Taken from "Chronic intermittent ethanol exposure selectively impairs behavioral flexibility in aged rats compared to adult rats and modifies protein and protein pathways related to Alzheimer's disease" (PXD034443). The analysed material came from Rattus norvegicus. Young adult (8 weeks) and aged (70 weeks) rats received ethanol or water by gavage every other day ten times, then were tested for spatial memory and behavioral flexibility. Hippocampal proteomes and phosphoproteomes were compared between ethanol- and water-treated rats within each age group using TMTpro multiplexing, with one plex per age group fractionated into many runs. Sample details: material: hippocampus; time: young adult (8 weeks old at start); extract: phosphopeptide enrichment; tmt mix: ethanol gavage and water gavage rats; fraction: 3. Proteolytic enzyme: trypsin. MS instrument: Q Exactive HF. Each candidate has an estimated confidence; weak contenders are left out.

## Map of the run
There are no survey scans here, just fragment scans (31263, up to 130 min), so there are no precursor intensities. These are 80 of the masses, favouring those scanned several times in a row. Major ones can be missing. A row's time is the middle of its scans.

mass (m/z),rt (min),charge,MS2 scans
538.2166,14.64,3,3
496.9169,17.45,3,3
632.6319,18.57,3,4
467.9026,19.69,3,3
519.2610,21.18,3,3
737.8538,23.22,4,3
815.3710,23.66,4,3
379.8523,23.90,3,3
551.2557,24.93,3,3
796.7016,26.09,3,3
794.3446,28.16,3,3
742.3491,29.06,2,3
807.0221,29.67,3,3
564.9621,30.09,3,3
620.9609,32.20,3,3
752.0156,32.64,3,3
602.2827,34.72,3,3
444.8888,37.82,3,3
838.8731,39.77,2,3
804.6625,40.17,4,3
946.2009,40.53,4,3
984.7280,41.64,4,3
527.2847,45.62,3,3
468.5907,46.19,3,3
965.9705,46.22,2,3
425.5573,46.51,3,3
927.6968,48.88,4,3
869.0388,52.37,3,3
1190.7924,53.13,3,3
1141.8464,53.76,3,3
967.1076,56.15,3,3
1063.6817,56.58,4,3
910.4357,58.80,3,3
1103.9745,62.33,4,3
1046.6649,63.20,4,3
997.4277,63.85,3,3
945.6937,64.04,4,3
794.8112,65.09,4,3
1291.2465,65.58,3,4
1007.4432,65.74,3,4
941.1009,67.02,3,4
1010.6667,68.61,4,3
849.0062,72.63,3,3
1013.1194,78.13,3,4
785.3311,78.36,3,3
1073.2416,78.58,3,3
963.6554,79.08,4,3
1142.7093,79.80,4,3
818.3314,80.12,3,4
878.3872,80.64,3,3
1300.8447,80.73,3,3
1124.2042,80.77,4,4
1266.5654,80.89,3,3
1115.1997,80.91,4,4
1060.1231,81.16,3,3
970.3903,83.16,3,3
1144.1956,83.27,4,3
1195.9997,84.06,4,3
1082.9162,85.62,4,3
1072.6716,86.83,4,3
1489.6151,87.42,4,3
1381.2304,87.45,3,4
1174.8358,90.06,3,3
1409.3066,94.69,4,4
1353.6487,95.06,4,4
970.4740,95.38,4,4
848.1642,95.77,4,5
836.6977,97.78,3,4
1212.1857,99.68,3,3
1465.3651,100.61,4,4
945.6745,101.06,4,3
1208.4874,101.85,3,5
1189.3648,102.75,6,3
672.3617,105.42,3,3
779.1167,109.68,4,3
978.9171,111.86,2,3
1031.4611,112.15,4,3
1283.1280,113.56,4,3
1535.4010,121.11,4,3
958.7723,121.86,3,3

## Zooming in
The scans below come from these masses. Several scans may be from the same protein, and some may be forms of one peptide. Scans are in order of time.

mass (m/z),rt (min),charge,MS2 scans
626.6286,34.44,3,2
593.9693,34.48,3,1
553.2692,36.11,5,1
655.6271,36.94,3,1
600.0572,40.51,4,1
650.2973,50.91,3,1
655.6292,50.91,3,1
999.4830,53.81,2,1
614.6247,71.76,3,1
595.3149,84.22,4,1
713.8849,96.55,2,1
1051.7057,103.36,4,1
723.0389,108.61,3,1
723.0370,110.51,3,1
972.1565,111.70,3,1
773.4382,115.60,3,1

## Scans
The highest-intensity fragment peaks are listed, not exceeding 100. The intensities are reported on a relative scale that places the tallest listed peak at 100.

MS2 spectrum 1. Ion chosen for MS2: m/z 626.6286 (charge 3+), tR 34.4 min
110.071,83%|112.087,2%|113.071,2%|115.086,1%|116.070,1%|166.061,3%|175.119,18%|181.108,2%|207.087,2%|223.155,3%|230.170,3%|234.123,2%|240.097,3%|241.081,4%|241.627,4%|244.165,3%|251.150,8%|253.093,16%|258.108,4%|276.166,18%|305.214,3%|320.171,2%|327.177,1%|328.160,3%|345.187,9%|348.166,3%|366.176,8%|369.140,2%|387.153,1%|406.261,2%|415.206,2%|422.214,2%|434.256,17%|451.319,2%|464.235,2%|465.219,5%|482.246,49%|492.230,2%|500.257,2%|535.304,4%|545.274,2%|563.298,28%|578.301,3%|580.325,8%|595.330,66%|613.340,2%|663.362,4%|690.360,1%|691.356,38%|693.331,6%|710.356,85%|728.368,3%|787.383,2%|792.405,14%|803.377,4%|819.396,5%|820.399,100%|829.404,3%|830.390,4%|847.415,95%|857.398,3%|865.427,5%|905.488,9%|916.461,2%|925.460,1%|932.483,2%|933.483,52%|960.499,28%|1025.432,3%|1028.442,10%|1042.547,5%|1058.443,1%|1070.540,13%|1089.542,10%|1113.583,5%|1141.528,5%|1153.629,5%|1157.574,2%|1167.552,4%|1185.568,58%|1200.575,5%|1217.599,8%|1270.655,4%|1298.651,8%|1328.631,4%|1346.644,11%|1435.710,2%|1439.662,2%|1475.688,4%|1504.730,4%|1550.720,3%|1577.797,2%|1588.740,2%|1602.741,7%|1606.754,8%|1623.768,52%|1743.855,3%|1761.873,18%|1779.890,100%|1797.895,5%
Putative peptide: [TMTpro]-EEQELHDIHS[Phospho]TR (very strong)
Assignments: 110.07 -> H immonium | 112.09 -> R-NH3 immonium | 175.12 -> y1 | 223.16 -> internal LH-CO | 240.10 -> internal EQ-H2O | 241.63 -> y4-H3PO4²⁺ | 251.15 -> internal LH | 253.09 -> internal HD | 258.11 -> internal EQ | 276.17 -> y2 | 305.21 -> cleaved tag | 345.19 -> y3-H3PO4 | 366.18 -> internal LHD | 369.14 -> internal EQE-H2O | 387.15 -> internal EQE | 406.26 -> a1 | 434.26 -> b1 | 482.25 -> y4-H3PO4 | 535.30 -> a2 | 545.27 -> y9-H3PO4²⁺ | 563.30 -> b2 | 595.33 -> y5-H3PO4 | 663.36 -> a3 | 691.36 -> b3 | 710.36 -> y6-H3PO4 | 792.41 -> a4 | 803.38 -> b4-NH3 | 820.40 -> b4 | 847.42 -> y7-H3PO4 | 905.49 -> a5 | 916.46 -> b5-NH3 | 933.48 -> b5 | 960.50 -> y8-H3PO4 | 1042.55 -> a6 | 1070.54 -> b6 | 1089.54 -> y9-H3PO4 | 1157.57 -> a7 | 1167.55 -> b7-H2O | 1185.57 -> b7 | 1217.60 -> y10-H3PO4 | 1270.66 -> a8 | 1298.65 -> b8 | 1346.64 -> y11-H3PO4 | 1435.71 -> b9 | 1504.73 -> b10-H3PO4

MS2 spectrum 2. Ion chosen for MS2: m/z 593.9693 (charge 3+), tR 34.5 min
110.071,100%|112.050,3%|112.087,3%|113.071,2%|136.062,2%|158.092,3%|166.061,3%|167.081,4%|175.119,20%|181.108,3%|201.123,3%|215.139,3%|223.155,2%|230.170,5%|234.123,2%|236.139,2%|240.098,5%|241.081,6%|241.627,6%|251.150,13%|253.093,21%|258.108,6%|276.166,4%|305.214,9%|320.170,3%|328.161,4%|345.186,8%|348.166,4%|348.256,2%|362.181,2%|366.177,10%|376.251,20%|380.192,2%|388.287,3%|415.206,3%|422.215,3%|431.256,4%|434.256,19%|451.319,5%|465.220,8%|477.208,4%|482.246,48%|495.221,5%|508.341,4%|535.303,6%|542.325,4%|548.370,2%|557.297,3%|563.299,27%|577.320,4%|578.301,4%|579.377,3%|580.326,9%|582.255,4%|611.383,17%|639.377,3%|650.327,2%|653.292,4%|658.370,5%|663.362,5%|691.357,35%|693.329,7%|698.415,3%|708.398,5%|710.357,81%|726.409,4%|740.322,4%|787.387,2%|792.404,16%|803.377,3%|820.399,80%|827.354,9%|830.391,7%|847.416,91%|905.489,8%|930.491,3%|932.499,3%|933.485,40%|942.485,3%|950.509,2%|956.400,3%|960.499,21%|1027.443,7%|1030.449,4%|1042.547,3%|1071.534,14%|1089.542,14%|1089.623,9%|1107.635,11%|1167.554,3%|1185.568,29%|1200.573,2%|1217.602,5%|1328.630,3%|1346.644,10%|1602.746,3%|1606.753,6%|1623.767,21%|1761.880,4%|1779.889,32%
Compared with scan 1, this peptide measures about 97.98 Da lighter. The peaks in common include that scan's b1, b2, b3, b4, b5, b7, y1 and y2.
Putative peptide: [TMTpro]-EEQELHDIHS[Dehydrated]TR (strong)
Assignments: 110.07 -> H immonium | 112.09 -> R-NH3 immonium | 158.09 -> y1-NH3 | 175.12 -> y1 | 223.16 -> internal LH-CO | 240.10 -> internal EQ-H2O | 241.63 -> y4²⁺ | 251.15 -> internal LH | 253.09 -> internal HD | 258.11 -> internal EQ | 276.17 -> y2 | 305.21 -> cleaved tag | 320.17 -> internal IHS[Dehydrated] | 328.16 -> y3-NH3 | 345.19 -> y3 | 362.18 -> internal ELH-H2O | 366.18 -> internal LHD | 380.19 -> internal ELH | 415.21 -> y7-H2O²⁺ | 434.26 -> b1 | 465.22 -> y4-NH3 | 482.25 -> y4 | 495.22 -> internal ELHD | 535.30 -> a2 | 563.30 -> b2 | 577.32 -> y5-H2O | 578.30 -> y5-NH3 | 663.36 -> a3 | 691.36 -> b3 | 693.33 -> y6-NH3 | 710.36 -> y6 | 792.40 -> a4 | 803.38 -> b4-NH3 | 820.40 -> b4 | 830.39 -> y7-NH3 | 847.42 -> y7 | 905.49 -> a5 | 933.49 -> b5 | 942.49 -> y8-H2O | 960.50 -> y8 | 1071.53 -> y9-H2O | 1089.54 -> y9 | 1167.55 -> b7-H2O | 1185.57 -> b7 | 1200.57 -> y10-NH3 | 1217.60 -> y10 | 1328.63 -> y11-H2O | 1346.64 -> y11 | 1779.89 -> prec

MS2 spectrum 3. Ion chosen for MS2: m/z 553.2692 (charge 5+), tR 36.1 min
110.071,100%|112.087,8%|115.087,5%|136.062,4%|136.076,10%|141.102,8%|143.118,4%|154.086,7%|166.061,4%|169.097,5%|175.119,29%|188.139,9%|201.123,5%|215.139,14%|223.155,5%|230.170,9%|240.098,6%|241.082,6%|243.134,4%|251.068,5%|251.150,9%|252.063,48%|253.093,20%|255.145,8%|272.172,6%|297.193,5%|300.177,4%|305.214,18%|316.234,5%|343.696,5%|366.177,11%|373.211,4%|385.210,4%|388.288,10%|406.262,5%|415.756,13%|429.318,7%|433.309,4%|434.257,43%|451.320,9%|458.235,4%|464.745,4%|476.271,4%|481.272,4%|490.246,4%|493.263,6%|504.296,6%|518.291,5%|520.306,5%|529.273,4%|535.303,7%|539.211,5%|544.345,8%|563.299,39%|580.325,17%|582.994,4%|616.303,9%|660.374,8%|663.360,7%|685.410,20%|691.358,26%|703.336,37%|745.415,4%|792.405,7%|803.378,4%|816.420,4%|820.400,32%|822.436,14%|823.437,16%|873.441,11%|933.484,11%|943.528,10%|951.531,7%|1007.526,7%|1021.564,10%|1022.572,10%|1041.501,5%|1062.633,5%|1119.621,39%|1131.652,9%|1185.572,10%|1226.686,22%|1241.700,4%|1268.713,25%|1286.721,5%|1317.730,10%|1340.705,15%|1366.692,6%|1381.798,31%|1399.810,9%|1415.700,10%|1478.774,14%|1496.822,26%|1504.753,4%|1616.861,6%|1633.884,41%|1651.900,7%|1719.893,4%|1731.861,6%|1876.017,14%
Compared with scan 1, the neutral mass is about 884.45 Da heavier. The peaks in common include that scan's b1, b2, b3, b4, b5, b7 and y1.
Putative peptide: [TMTpro]-EEQELHDIHS[Phospho]TRS[Phospho]K[TMTpro]ER (weak); [TMTpro]-EEQELHDIHS[Phospho]T[Phospho]RSK[TMTpro]ER (very weak)
Assignments, assuming the first: 110.07 -> H immonium | 112.09 -> R-NH3 immonium | 175.12 -> y1 | 305.21 -> cleaved tag | 366.18 -> internal LHD | 406.26 -> a1 | 434.26 -> b1 | 535.30 -> a2 | 563.30 -> b2 | 663.36 -> a3 | 691.36 -> b3 | 792.41 -> a4 | 803.38 -> b4-NH3 | 820.40 -> b4 | 933.48 -> b5 | 1062.63 -> y6-H3PO4 | 1185.57 -> b7 | 1366.69 -> y8-H3PO4 | 1731.86 -> y11-H3PO4

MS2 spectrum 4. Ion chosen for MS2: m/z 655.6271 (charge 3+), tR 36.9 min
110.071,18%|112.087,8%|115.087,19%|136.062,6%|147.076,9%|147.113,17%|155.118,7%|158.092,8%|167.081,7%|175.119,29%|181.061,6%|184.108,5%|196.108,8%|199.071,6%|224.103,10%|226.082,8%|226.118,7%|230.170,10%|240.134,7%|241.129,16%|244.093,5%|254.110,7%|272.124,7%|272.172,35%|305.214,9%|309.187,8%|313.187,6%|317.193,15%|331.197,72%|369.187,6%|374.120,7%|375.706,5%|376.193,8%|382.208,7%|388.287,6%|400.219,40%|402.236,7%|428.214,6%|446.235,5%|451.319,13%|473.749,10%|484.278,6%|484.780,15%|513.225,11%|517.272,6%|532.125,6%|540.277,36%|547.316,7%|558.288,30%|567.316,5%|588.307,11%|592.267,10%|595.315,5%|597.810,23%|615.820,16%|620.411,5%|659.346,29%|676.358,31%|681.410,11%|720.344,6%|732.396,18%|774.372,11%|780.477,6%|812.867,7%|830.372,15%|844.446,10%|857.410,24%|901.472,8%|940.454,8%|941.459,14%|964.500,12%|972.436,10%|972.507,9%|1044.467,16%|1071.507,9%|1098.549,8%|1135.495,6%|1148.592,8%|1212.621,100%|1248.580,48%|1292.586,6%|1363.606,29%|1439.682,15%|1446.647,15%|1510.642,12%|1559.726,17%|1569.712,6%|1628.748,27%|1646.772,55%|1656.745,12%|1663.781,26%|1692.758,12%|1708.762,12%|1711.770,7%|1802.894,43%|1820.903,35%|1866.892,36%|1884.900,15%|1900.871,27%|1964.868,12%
Putative peptide: [TMTpro]-SRS[Phospho]DVDM[Oxidation]DAAAEAAR (weak); [TMTpro]-S[Phospho]RSDVDM[Oxidation]DAAAEAAR (weak)
Assignments, assuming the first: 112.09 -> R-NH3 immonium | 158.09 -> y1-NH3 | 175.12 -> y1 | 305.21 -> cleaved tag | 309.19 -> b3-H3PO4²⁺ | 317.19 -> y3 | 446.24 -> y4 | 473.75 -> b6-H3PO4²⁺ | 517.27 -> y5 | 588.31 -> y6 | 659.35 -> y7 | 732.40 -> b4-H3PO4 | 774.37 -> y8 | 830.37 -> b4 | 857.41 -> y9-CH4SO | 972.44 -> y10-CH4SO | 1044.47 -> b6 | 1071.51 -> y11-CH4SO | 1135.50 -> y11 | 1964.87 -> prec

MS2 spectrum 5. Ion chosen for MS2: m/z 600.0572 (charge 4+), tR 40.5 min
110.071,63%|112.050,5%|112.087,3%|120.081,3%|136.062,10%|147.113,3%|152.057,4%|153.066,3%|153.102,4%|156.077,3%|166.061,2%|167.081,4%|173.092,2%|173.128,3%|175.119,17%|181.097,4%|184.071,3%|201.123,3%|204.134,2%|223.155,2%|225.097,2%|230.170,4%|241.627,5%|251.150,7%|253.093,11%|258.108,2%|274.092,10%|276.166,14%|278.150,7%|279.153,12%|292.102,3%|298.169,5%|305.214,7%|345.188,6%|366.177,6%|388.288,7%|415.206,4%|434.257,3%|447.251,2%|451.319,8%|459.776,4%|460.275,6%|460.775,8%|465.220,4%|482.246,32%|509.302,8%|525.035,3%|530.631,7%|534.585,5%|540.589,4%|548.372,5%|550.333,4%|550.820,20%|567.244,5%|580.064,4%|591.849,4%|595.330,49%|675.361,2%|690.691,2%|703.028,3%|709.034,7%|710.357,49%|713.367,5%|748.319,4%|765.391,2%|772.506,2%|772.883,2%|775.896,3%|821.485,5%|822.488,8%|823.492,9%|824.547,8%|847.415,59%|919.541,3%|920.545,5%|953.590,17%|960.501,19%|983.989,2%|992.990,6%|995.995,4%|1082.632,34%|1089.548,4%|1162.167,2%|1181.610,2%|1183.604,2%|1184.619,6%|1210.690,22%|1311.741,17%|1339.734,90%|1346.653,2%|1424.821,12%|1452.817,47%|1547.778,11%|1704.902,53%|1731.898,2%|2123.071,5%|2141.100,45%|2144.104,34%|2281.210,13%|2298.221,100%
Against scan 1, this peptide measures about 519.34 Da heavier. The peaks in common include that scan's y1 and y2. Moved by the same mass: scan 1's b1 to 953.59 (b3 here), b2 to 1082.63 (b4 here), b3 to 1210.69 (b5 here), b4 to 1339.73 (b6 here), b5 to 1452.82 (b7 here).
Putative peptide: [TMTpro]-SK[TMTpro]EEQELHDIHS[Phospho]TR (very strong)
Assignments: 110.07 -> H immonium | 112.09 -> R-NH3 immonium | 175.12 -> y1 | 223.16 -> internal LH-CO | 225.10 -> internal HD-CO | 241.63 -> y4-H3PO4²⁺ | 251.15 -> internal LH | 253.09 -> internal HD | 258.11 -> internal EQ | 276.17 -> y2 | 298.17 -> y5-H3PO4²⁺ | 305.21 -> cleaved tag | 345.19 -> y3-H3PO4 | 366.18 -> internal LHD | 482.25 -> y4-H3PO4 | 530.63 -> b8³⁺ | 595.33 -> y5-H3PO4 | 710.36 -> y6-H3PO4 | 824.55 -> b2 | 847.42 -> y7-H3PO4 | 953.59 -> b3 | 960.50 -> y8-H3PO4 | 1082.63 -> b4 | 1089.55 -> y9-H3PO4 | 1210.69 -> b5 | 1311.74 -> a6 | 1339.73 -> b6 | 1346.65 -> y11-H3PO4 | 1424.82 -> a7 | 1452.82 -> b7 | 1704.90 -> b9

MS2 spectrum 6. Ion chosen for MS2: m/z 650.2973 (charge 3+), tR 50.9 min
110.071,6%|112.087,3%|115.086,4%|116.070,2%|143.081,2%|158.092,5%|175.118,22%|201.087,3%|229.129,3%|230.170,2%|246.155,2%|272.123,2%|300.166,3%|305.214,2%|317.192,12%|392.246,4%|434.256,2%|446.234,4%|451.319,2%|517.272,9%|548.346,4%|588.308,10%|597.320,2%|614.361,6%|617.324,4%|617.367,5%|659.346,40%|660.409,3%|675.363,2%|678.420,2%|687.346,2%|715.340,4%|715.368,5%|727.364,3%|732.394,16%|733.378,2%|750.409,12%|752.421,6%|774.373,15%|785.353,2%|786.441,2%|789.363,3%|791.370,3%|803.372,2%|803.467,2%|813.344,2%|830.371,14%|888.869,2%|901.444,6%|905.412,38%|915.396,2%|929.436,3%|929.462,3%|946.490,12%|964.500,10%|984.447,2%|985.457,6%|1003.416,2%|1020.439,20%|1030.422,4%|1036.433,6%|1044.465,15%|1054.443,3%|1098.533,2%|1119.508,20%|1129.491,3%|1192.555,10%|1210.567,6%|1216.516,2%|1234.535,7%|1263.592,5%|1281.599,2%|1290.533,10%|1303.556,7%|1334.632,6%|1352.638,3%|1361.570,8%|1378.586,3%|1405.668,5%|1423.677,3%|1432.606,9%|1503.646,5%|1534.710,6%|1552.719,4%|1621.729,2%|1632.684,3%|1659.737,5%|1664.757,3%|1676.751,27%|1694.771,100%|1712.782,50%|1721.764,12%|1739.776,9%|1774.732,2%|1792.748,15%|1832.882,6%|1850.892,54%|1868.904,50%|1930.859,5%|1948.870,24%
Putative peptide: [TMTpro]-SRS[Phospho]DVDMDAAAEAAR (very strong)
Assignments: 112.09 -> R-NH3 immonium | 115.09 -> internal AA-CO | 143.08 -> internal AA | 158.09 -> y1-NH3 | 175.12 -> y1 | 201.09 -> internal AE | 229.13 -> y2-NH3 | 246.16 -> y2 | 272.12 -> internal AAE | 300.17 -> y3-NH3 | 305.21 -> cleaved tag | 317.19 -> y3 | 392.25 -> b1 | 446.23 -> y4 | 517.27 -> y5 | 548.35 -> b2 | 588.31 -> y6 | 617.37 -> b3-H3PO4 | 659.35 -> y7 | 687.35 -> a3 | 715.34 -> b3 | 732.39 -> b4-H3PO4 | 774.37 -> y8 | 803.37 -> b13-H3PO4²⁺ | 813.34 -> b4-NH3 | 830.37 -> b4 | 901.44 -> a5 | 905.41 -> y9 | 929.44 -> b5 | 946.49 -> b6-H3PO4 | 1003.42 -> y10-NH3 | 1020.44 -> y10 | 1044.47 -> b6 | 1119.51 -> y11 | 1192.56 -> b8-H3PO4 | 1216.52 -> y12-H2O | 1234.54 -> y12 | 1263.59 -> b9-H3PO4 | 1290.53 -> b8 | 1303.56 -> y13-H3PO4 | 1334.63 -> b10-H3PO4 | 1361.57 -> b9 | 1405.67 -> b11-H3PO4 | 1432.61 -> b10 | 1503.65 -> b11 | 1534.71 -> b12-H3PO4 | 1632.68 -> b12 | 1948.87 -> prec

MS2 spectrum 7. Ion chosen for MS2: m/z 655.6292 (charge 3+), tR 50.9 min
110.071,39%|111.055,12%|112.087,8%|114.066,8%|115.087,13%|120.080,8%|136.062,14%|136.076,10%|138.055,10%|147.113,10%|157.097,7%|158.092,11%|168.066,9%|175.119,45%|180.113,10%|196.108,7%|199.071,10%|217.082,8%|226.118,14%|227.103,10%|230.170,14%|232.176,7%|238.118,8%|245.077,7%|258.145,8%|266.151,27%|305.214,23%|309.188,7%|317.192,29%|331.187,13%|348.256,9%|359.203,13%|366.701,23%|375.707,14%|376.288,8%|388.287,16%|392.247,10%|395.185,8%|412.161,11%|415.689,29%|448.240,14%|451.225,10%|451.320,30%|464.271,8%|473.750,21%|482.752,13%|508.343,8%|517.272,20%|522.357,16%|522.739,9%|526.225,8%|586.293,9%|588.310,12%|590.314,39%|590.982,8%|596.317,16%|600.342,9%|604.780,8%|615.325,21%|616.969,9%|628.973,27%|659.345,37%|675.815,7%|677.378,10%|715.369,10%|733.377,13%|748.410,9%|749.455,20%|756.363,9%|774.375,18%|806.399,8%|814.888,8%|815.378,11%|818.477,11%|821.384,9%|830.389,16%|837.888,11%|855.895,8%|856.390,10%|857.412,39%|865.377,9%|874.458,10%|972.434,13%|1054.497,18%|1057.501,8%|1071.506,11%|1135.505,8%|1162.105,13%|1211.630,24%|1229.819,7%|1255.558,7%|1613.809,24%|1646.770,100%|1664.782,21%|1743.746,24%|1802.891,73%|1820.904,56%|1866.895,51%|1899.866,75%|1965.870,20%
Compared with scan 6, the neutral mass is about 16.00 Da heavier. Recurring here: scan 6's b1, y1, y3, y5, y6, y7 and y8. Moved by the same mass: scan 6's y11 to 1135.51.
Putative peptide: [TMTpro]-SRS[Phospho]DVDM[Oxidation]DAAAEAAR (strong)
Assignments: 112.09 -> R-NH3 immonium | 158.09 -> y1-NH3 | 175.12 -> y1 | 305.21 -> cleaved tag | 309.19 -> b3-H3PO4²⁺ | 317.19 -> y3 | 366.70 -> b4-H3PO4²⁺ | 392.25 -> b1 | 415.69 -> b4²⁺ | 473.75 -> b6-H3PO4²⁺ | 517.27 -> y5 | 522.74 -> b6²⁺ | 588.31 -> y6 | 604.78 -> b8-H3PO4²⁺ | 659.35 -> y7 | 675.82 -> b10-H3PO4²⁺ | 756.36 -> y8-H2O | 774.38 -> y8 | 857.41 -> y9-CH4SO | 972.43 -> y10-CH4SO | 1071.51 -> y11-CH4SO | 1135.51 -> y11

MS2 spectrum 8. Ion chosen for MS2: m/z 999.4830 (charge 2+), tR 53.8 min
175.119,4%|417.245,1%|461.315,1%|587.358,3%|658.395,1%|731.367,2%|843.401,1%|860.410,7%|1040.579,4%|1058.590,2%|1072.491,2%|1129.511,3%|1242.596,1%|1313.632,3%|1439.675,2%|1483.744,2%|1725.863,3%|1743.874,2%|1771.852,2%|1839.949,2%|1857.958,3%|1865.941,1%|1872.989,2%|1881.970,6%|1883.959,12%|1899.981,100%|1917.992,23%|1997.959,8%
Putative peptide: [TMTpro]-RGS[Phospho]ALGPDEAGGELER (very strong)
Assignments: 175.12 -> y1 | 417.25 -> y3 | 461.32 -> b1 | 587.36 -> b3-H3PO4 | 658.40 -> b4-H3PO4 | 731.37 -> y7 | 860.41 -> y8 | 1040.58 -> b8-H3PO4 | 1072.49 -> y10 | 1129.51 -> y11 | 1242.60 -> y12 | 1313.63 -> y13 | 1439.68 -> y15-H3PO4 | 1483.74 -> b13-H3PO4 | 1725.86 -> b15-H3PO4 | 1997.96 -> prec

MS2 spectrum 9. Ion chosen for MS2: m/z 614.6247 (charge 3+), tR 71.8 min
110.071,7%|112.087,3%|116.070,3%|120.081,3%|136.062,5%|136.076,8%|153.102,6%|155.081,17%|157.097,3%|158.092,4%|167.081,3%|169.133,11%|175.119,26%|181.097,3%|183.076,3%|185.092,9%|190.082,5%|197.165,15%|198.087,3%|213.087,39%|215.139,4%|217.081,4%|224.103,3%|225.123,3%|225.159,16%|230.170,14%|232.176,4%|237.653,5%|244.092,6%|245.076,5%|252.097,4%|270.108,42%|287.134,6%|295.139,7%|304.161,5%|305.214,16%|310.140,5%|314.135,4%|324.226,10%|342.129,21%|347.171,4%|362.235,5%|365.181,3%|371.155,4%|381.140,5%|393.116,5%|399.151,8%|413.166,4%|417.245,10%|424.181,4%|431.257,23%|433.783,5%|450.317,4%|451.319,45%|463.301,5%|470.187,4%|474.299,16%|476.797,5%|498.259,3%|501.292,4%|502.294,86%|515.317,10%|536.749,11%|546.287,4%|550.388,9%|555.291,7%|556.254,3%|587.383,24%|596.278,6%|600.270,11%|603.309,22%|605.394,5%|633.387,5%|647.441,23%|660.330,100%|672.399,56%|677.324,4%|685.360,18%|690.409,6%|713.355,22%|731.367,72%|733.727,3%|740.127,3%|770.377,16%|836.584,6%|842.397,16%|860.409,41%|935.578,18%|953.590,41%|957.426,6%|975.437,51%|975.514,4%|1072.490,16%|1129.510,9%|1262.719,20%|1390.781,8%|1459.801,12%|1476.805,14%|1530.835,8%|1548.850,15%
Compared with scan 8, the neutral mass is about 156.10 Da lighter. Recurring here: that scan's y1, y3, y7, y8, y10 and y11.
Putative peptide: [TMTpro]-GS[Phospho]ALGPDEAGGELER (very strong)
Assignments: 112.09 -> R-NH3 immonium | 155.08 -> internal GP | 158.09 -> y1-NH3 | 175.12 -> y1 | 185.09 -> internal PD-CO | 213.09 -> internal PD | 217.08 -> internal DE-CO | 244.09 -> internal GGE | 245.08 -> internal DE | 270.11 -> internal GPD | 287.13 -> y2-NH3 | 304.16 -> y2 | 305.21 -> cleaved tag | 342.13 -> internal PDE | 362.24 -> b1 | 399.15 -> internal GPDE | 413.17 -> internal PDEA | 417.25 -> y3 | 431.26 -> b2-H3PO4 | 470.19 -> internal PDEAG | 502.29 -> b3-H3PO4 | 536.75 -> y10²⁺ | 546.29 -> y4 | 556.25 -> y11-H2O²⁺ | 600.27 -> b3 | 603.31 -> y5 | 660.33 -> y6 | 672.40 -> b5-H3PO4 | 685.36 -> a4 | 713.36 -> b4 | 731.37 -> y7 | 770.38 -> b5 | 842.40 -> y8-H2O | 860.41 -> y8 | 957.43 -> y9-H2O | 975.44 -> y9 | 1072.49 -> y10 | 1129.51 -> y11

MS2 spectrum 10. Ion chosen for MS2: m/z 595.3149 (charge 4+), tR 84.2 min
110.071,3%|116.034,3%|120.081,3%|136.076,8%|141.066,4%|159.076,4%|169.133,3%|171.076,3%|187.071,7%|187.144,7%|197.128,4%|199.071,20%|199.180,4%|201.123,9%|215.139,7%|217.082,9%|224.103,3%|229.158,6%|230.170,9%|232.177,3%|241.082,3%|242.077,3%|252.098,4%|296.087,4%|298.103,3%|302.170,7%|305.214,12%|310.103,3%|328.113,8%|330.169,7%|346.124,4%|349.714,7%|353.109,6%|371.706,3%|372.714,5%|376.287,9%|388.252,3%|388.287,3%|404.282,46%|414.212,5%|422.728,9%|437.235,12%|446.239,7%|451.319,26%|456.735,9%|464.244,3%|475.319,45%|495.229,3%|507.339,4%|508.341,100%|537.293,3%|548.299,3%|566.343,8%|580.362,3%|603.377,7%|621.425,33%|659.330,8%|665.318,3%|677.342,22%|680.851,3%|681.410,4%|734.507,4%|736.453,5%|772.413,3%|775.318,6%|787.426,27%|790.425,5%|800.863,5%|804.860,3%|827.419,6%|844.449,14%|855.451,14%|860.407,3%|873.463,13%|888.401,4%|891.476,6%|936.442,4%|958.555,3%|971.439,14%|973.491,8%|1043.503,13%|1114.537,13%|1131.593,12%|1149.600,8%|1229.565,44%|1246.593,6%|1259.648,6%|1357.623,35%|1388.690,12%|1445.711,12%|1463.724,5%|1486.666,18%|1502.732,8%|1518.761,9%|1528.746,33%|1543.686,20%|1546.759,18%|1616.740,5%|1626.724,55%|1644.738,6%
Putative peptide: [TMTpro]-GRS[Phospho]LNMADQEGTLIGK[TMTpro] (very strong)
Assignments: 141.07 -> internal GT-H2O | 159.08 -> internal GT | 187.07 -> internal AD | 187.14 -> internal TL-CO | 197.13 -> internal TL-H2O | 215.14 -> internal TL | 305.21 -> cleaved tag | 451.32 -> y1 | 456.74 -> b5²⁺ | 508.34 -> y2 | 566.34 -> y8-H2O²⁺ | 621.43 -> y3 | 734.51 -> y4 | 1043.50 -> b6 | 1114.54 -> b7 | 1131.59 -> b8-H3PO4 | 1229.57 -> b8 | 1259.65 -> b9-H3PO4 | 1357.62 -> b9 | 1388.69 -> b10-H3PO4 | 1445.71 -> b11-H3PO4 | 1486.67 -> b10 | 1543.69 -> b11 | 1546.76 -> b12-H3PO4 | 1616.74 -> a12 | 1626.72 -> b12-H2O | 1644.74 -> b12

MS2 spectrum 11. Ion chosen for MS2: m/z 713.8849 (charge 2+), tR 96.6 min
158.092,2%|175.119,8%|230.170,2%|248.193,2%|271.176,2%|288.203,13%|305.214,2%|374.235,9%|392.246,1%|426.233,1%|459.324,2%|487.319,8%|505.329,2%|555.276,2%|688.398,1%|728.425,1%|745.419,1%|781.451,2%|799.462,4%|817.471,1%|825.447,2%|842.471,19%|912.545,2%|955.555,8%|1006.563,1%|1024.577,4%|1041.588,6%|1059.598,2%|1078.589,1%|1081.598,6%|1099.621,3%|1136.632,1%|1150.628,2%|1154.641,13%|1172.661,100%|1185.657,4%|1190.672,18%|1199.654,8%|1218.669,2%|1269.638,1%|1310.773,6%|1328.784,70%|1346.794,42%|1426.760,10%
Putative peptide: [TMTpro]-S[Phospho]LPGSALELR (very strong)
Assignments: 158.09 -> y1-NH3 | 175.12 -> y1 | 271.18 -> y2-NH3 | 288.20 -> y2 | 305.21 -> cleaved tag | 487.32 -> b2-H3PO4 | 688.40 -> y6 | 728.43 -> b5-H3PO4 | 745.42 -> y7 | 799.46 -> b6-H3PO4 | 825.45 -> y8-NH3 | 842.47 -> y8 | 912.55 -> b7-H3PO4 | 955.56 -> y9 | 1041.59 -> b8-H3PO4 | 1426.76 -> prec

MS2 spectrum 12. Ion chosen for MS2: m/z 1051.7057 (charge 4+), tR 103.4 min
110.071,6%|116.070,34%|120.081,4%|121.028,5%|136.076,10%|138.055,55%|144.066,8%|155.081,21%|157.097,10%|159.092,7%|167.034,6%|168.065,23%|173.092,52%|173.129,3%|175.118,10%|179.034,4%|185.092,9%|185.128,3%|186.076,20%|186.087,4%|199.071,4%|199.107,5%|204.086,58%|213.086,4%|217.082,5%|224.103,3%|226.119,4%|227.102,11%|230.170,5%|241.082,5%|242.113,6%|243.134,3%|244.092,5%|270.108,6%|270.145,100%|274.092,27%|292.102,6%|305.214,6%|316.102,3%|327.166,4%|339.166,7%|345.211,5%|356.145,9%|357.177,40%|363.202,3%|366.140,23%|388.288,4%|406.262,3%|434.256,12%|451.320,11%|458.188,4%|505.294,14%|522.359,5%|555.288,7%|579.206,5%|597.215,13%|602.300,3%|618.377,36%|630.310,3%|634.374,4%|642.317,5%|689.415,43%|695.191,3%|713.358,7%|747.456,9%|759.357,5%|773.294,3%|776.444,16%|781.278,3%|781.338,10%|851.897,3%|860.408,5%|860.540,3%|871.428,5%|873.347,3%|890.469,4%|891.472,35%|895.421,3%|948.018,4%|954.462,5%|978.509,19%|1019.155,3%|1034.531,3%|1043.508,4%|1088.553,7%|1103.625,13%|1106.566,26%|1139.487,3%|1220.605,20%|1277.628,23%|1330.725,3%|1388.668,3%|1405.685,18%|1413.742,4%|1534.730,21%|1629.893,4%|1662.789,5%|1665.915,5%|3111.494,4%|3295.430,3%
Putative peptide: [TMTpro]-EALASDSQNGQEQGSC[Carbamidomethyl]PEEGSDIALEDS[Phospho]ATDTAVSPGP (very weak); [TMTpro]-EALASDSQNGQEQGSC[Carbamidomethyl]PEEGS[Phospho]DIALEDSATDTAVSPGP (very weak); [TMTpro]-EALASDSQNGQEQGSC[Carbamidomethyl]PEEGSDIALEDSAT[Phospho]DTAVSPGP (very weak); [TMTpro]-EALASDSQNGQEQGS[Phospho]C[Carbamidomethyl]PEEGSDIALEDSATDTAVSPGP (very weak)
Assignments, assuming the first: 116.07 -> y1 | 155.08 -> y2-H2O | 157.10 -> internal SP-CO | 173.09 -> y2 | 185.09 -> internal SP | 185.13 -> internal AL | 186.09 -> internal GQ | 199.07 -> internal TD-H2O | 199.11 -> internal PE-CO | 217.08 -> internal TD | 224.10 -> internal SPG-H2O | 227.10 -> internal PE | 242.11 -> internal SPG | 243.13 -> internal LE | 270.15 -> y3 | 305.21 -> cleaved tag | 339.17 -> y4-H2O | 356.15 -> internal PEE | 357.18 -> y4 | 406.26 -> a1 | 434.26 -> b1 | 505.29 -> b2 | 618.38 -> b3 | 689.42 -> b4 | 776.44 -> b5 | 891.47 -> b6 | 978.51 -> b7 | 1088.55 -> b8-H2O | 1106.57 -> b8 | 1220.61 -> b9 | 1277.63 -> b10 | 1388.67 -> b11-NH3 | 1405.69 -> b11 | 1534.73 -> b12 | 1662.79 -> b13

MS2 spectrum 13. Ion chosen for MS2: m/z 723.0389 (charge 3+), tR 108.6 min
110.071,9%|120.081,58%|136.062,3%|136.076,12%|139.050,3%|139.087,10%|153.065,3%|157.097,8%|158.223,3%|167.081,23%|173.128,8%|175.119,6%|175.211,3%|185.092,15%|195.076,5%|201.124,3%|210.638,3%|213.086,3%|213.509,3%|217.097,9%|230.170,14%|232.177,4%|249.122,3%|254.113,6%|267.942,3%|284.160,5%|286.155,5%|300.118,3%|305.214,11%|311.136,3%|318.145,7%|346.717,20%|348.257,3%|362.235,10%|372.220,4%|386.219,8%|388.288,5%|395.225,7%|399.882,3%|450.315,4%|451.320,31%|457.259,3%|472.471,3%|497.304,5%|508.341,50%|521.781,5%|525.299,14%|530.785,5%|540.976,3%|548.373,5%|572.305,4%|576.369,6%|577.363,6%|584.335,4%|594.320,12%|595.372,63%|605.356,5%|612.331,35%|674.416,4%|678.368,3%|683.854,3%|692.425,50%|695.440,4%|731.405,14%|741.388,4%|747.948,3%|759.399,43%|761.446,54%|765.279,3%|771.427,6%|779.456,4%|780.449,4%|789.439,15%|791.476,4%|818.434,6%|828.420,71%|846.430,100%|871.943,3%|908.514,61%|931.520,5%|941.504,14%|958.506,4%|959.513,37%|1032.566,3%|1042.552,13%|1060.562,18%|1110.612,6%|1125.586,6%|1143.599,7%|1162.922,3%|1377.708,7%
Putative peptide: [TMTpro]-GYSFSLTTFS[Phospho]PSGK[TMTpro] (strong)
Assignments: 120.08 -> F immonium | 136.08 -> Y immonium | 157.10 -> internal PS-CO | 167.08 -> internal PS-H2O | 173.13 -> internal SL-CO | 185.09 -> internal PS | 201.12 -> internal SL | 249.12 -> internal TF | 305.21 -> cleaved tag | 346.72 -> y4²⁺ | 362.24 -> b1 | 451.32 -> y1 | 497.30 -> a2 | 508.34 -> y2 | 525.30 -> b2 | 577.36 -> y3-H2O | 584.34 -> a3 | 594.32 -> b3-H2O | 595.37 -> y3 | 612.33 -> b3 | 674.42 -> y4-H2O | 692.43 -> y4 | 731.41 -> a4 | 741.39 -> b4-H2O | 759.40 -> b4 | 761.45 -> y5-H3PO4 | 818.43 -> a5 | 828.42 -> b5-H2O | 846.43 -> b5 | 908.51 -> y6-H3PO4 | 931.52 -> a6 | 941.50 -> b6-H2O | 959.51 -> b6 | 1032.57 -> a7 | 1042.55 -> b7-H2O | 1060.56 -> b7 | 1110.61 -> y8-H3PO4 | 1143.60 -> b8-H2O | 1377.71 -> b10-H3PO4

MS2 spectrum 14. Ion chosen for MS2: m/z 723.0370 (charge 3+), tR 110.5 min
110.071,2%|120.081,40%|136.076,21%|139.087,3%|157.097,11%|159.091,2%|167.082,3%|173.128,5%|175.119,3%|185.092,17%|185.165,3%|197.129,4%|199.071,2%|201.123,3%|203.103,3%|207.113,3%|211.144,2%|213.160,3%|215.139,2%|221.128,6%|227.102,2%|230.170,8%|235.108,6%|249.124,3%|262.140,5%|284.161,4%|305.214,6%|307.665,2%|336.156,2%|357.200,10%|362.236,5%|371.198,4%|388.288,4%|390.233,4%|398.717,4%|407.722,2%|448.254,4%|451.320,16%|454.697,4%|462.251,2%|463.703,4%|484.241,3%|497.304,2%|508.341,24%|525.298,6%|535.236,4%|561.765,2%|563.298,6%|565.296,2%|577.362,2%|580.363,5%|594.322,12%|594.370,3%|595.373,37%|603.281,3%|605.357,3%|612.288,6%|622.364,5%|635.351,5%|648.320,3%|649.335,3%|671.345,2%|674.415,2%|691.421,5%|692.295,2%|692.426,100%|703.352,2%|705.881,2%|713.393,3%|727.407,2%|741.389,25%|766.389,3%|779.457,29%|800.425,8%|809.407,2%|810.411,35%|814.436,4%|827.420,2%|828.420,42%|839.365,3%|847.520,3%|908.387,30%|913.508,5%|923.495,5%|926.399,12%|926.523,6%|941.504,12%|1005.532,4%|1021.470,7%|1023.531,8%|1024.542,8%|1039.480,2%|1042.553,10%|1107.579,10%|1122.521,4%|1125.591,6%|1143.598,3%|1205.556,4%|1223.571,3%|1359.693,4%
The same precursor as scan 13, but 2 min later. A modification may sit on another residue here, which would move the fragments between the two sites. Recurring here: scan 13's b1, b2, y1, y2, y3 and y4.
Putative peptide: [TMTpro]-GYS[Phospho]FSLTTFSPSGK[TMTpro] (very strong)
Assignments: 120.08 -> F immonium | 136.08 -> Y immonium | 157.10 -> internal SP-CO | 167.08 -> internal SP-H2O | 173.13 -> internal SL-CO | 185.09 -> internal SP | 197.13 -> internal LT-H2O | 201.12 -> internal SL | 203.10 -> internal TT | 207.11 -> internal FS-CO | 215.14 -> internal LT | 221.13 -> internal TF-CO | 235.11 -> internal FS | 249.12 -> internal TF | 305.21 -> cleaved tag | 336.16 -> internal TFS | 362.24 -> b1 | 390.23 -> y5²⁺ | 451.32 -> y1 | 497.30 -> a2 | 508.34 -> y2 | 525.30 -> b2 | 577.36 -> y3-H2O | 594.32 -> b3-H3PO4 | 595.37 -> y3 | 674.42 -> y4-H2O | 692.30 -> b3 | 692.43 -> y4 | 741.39 -> b4-H3PO4 | 779.46 -> y5 | 828.42 -> b5-H3PO4 | 839.37 -> b4 | 908.39 -> b5-H2O | 926.40 -> b5 | 926.52 -> y6 | 941.50 -> b6-H3PO4 | 1021.47 -> b6-H2O | 1039.48 -> b6 | 1042.55 -> b7-H3PO4 | 1122.52 -> b7-H2O | 1143.60 -> b8-H3PO4 | 1223.57 -> b8-H2O

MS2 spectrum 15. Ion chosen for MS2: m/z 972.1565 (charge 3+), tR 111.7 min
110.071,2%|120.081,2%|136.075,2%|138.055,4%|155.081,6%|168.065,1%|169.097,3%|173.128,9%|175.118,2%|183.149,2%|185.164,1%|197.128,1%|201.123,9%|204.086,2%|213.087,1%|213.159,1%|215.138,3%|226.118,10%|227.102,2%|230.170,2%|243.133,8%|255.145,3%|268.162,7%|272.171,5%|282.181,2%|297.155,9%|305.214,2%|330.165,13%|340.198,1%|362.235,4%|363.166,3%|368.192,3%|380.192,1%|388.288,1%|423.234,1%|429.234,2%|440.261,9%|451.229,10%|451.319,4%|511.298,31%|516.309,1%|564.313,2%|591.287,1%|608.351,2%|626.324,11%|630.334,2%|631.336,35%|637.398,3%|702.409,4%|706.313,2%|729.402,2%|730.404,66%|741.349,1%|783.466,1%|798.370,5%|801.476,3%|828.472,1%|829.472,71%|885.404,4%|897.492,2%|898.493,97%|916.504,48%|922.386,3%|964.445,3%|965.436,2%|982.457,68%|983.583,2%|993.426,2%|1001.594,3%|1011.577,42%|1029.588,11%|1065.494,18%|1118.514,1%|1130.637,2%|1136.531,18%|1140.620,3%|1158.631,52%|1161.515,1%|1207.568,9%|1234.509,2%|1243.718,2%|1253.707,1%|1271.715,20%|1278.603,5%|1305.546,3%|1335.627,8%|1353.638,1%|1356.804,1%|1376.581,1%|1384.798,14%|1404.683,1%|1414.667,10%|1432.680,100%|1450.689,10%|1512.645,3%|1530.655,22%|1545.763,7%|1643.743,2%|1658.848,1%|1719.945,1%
Putative peptide: [TMTpro]-GPGDVVSIEILPGAAAT[Phospho]PSGDDAPAPR (very strong)
Assignments: 155.08 -> internal PG | 169.10 -> internal AP | 173.13 -> internal SI-CO | 175.12 -> y1 | 201.12 -> internal SI | 215.14 -> internal IE-CO | 226.12 -> internal PGA | 243.13 -> internal IE | 255.15 -> y2-NH3 | 272.17 -> y2 | 297.16 -> internal PGAA | 305.21 -> cleaved tag | 330.17 -> internal SIE | 362.24 -> b1 | 368.19 -> internal PGAAA | 423.23 -> y4-NH3 | 429.23 -> internal VSIE | 440.26 -> y4 | 511.30 -> y5 | 516.31 -> b3 | 626.32 -> y6 | 631.34 -> b4 | 702.41 -> a5 | 730.40 -> b5 | 741.35 -> y7 | 798.37 -> y8 | 801.48 -> a6 | 829.47 -> b6 | 885.40 -> y9 | 898.49 -> b7-H2O | 916.50 -> b7 | 964.45 -> y10-H2O | 965.44 -> y10-NH3 | 982.46 -> y10 | 1001.59 -> a8 | 1011.58 -> b8-H2O | 1029.59 -> b8 | 1065.49 -> y11-H3PO4 | 1130.64 -> a9 | 1136.53 -> y12-H3PO4 | 1140.62 -> b9-H2O | 1158.63 -> b9 | 1207.57 -> y13-H3PO4 | 1234.51 -> y12 | 1243.72 -> a10 | 1253.71 -> b10-H2O | 1271.72 -> b10 | 1278.60 -> y14-H3PO4 | 1305.55 -> y13 | 1335.63 -> y15-H3PO4 | 1356.80 -> a11 | 1376.58 -> y14 | 1384.80 -> b11 | 1432.68 -> y16-H3PO4 | 1512.65 -> y16-H2O | 1530.66 -> y16 | 1545.76 -> y17-H3PO4 | 1643.74 -> y17 | 1658.85 -> y18-H3PO4

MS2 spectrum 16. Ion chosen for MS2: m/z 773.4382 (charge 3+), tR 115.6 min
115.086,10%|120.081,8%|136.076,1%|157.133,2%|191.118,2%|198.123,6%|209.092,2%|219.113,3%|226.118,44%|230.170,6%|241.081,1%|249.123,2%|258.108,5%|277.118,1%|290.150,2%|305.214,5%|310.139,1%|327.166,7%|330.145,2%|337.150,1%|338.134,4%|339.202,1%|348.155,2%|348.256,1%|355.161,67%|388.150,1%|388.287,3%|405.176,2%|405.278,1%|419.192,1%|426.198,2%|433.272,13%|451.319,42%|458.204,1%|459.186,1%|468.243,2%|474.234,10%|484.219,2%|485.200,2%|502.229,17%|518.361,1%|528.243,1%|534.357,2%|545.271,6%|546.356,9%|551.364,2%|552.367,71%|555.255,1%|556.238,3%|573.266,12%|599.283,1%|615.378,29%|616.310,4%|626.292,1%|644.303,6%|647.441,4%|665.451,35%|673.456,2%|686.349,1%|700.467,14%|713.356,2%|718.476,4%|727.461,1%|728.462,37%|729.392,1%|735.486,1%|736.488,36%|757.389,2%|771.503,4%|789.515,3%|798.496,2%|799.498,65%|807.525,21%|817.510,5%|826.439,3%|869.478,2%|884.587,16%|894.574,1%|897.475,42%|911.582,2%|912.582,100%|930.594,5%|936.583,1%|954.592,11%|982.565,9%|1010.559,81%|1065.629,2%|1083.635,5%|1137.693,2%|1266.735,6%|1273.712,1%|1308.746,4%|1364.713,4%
Putative peptide: [TMTpro]-QLS[Phospho]IALPQEFAALTK[TMTpro] (very strong)
Assignments: 120.08 -> F immonium | 191.12 -> internal FA-CO | 198.12 -> internal PQ-CO | 219.11 -> internal FA | 226.12 -> internal PQ | 249.12 -> internal EF-CO | 258.11 -> internal QE | 277.12 -> internal EF | 290.15 -> internal FAA | 305.21 -> cleaved tag | 330.15 -> internal EFA-H2O | 337.15 -> internal PQE-H2O | 339.20 -> internal LPQ | 348.16 -> internal EFA | 355.16 -> internal PQE | 405.18 -> internal QEF | 405.28 -> a1 | 419.19 -> internal EFAA | 433.27 -> b1 | 451.32 -> y1 | 468.24 -> internal LPQE | 502.23 -> internal PQEF | 518.36 -> a2 | 534.36 -> y2-H2O | 546.36 -> b2 | 552.37 -> y2 | 573.27 -> internal PQEFA | 615.38 -> b3-H3PO4 | 644.30 -> internal PQEFAA | 647.44 -> y3-H2O | 665.45 -> y3 | 713.36 -> b3 | 718.48 -> y4-H2O | 728.46 -> b4-H3PO4 | 736.49 -> y4 | 789.52 -> y5-H2O | 799.50 -> b5-H3PO4 | 807.53 -> y5 | 826.44 -> b4 | 869.48 -> a5 | 897.48 -> b5 | 912.58 -> b6-H3PO4 | 936.58 -> y6-H2O | 954.59 -> y6 | 982.57 -> a6 | 1010.56 -> b6 | 1065.63 -> y7-H2O | 1083.64 -> y7 | 1137.69 -> b8-H3PO4 | 1266.74 -> b9-H3PO4 | 1308.75 -> y9 | 1364.71 -> b9

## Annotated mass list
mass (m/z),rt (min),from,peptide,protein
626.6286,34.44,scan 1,[TMTpro]-EEQELHDIHS[Phospho]TR,Gpm6a
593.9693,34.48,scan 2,[TMTpro]-EEQELHDIHS[Dehydrated]TR,Gpm6a
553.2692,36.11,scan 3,[TMTpro]-EEQELHDIHS[Phospho]TRS[Phospho]K[TMTpro]ER (site uncertain),Gpm6a
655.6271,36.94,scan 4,[TMTpro]-SRS[Phospho]DVDM[Oxidation]DAAAEAAR (site uncertain),a variant or close relative of Arhgef11
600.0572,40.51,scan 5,[TMTpro]-SK[TMTpro]EEQELHDIHS[Phospho]TR,Gpm6a
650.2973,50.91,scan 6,[TMTpro]-SRS[Phospho]DVDMDAAAEAAR,a variant or close relative of Arhgef11
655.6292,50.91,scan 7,[TMTpro]-SRS[Phospho]DVDM[Oxidation]DAAAEAAR,a variant or close relative of Arhgef11
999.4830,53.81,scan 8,[TMTpro]-RGS[Phospho]ALGPDEAGGELER,Ppfia3
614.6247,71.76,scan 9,[TMTpro]-GS[Phospho]ALGPDEAGGELER,Ppfia3
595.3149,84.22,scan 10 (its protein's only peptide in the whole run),[TMTpro]-GRS[Phospho]LNMADQEGTLIGK[TMTpro],Sugp2 (rests on one peptide)
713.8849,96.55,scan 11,[TMTpro]-S[Phospho]LPGSALELR,Ppfia3
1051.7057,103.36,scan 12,[TMTpro]-EALASDSQNGQEQGSC[Carbamidomethyl]PEEGSDIALEDS[Phospho]ATDTAVSPGP (only a guess),"Arhgef11, if the peptide is right"
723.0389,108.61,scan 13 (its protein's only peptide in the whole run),[TMTpro]-GYSFSLTTFS[Phospho]PSGK[TMTpro],Psma2 (rests on one peptide)
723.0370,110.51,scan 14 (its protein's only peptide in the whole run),[TMTpro]-GYS[Phospho]FSLTTFSPSGK[TMTpro],Psma2 (rests on one peptide)
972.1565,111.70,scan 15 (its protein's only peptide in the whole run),[TMTpro]-GPGDVVSIEILPGAAAT[Phospho]PSGDDAPAPR,Fmnl1 (rests on one peptide)
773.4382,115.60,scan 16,[TMTpro]-QLS[Phospho]IALPQEFAALTK[TMTpro],Ppfia3

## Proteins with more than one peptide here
- Scans 1, 2, 3 and 5: 3 peptides of Neuronal membrane glycoprotein M6-a (Gpm6a, Q812E9). These scans cover residues 256-273 of its 278 residues.
- Scans 8, 9, 11 and 16: 4 peptides of PTPRF interacting protein alpha 3 (Ppfia3, A0A8I5XV57). These scans cover residues 15-30, 73-87 and 507-516 of its 1183 residues.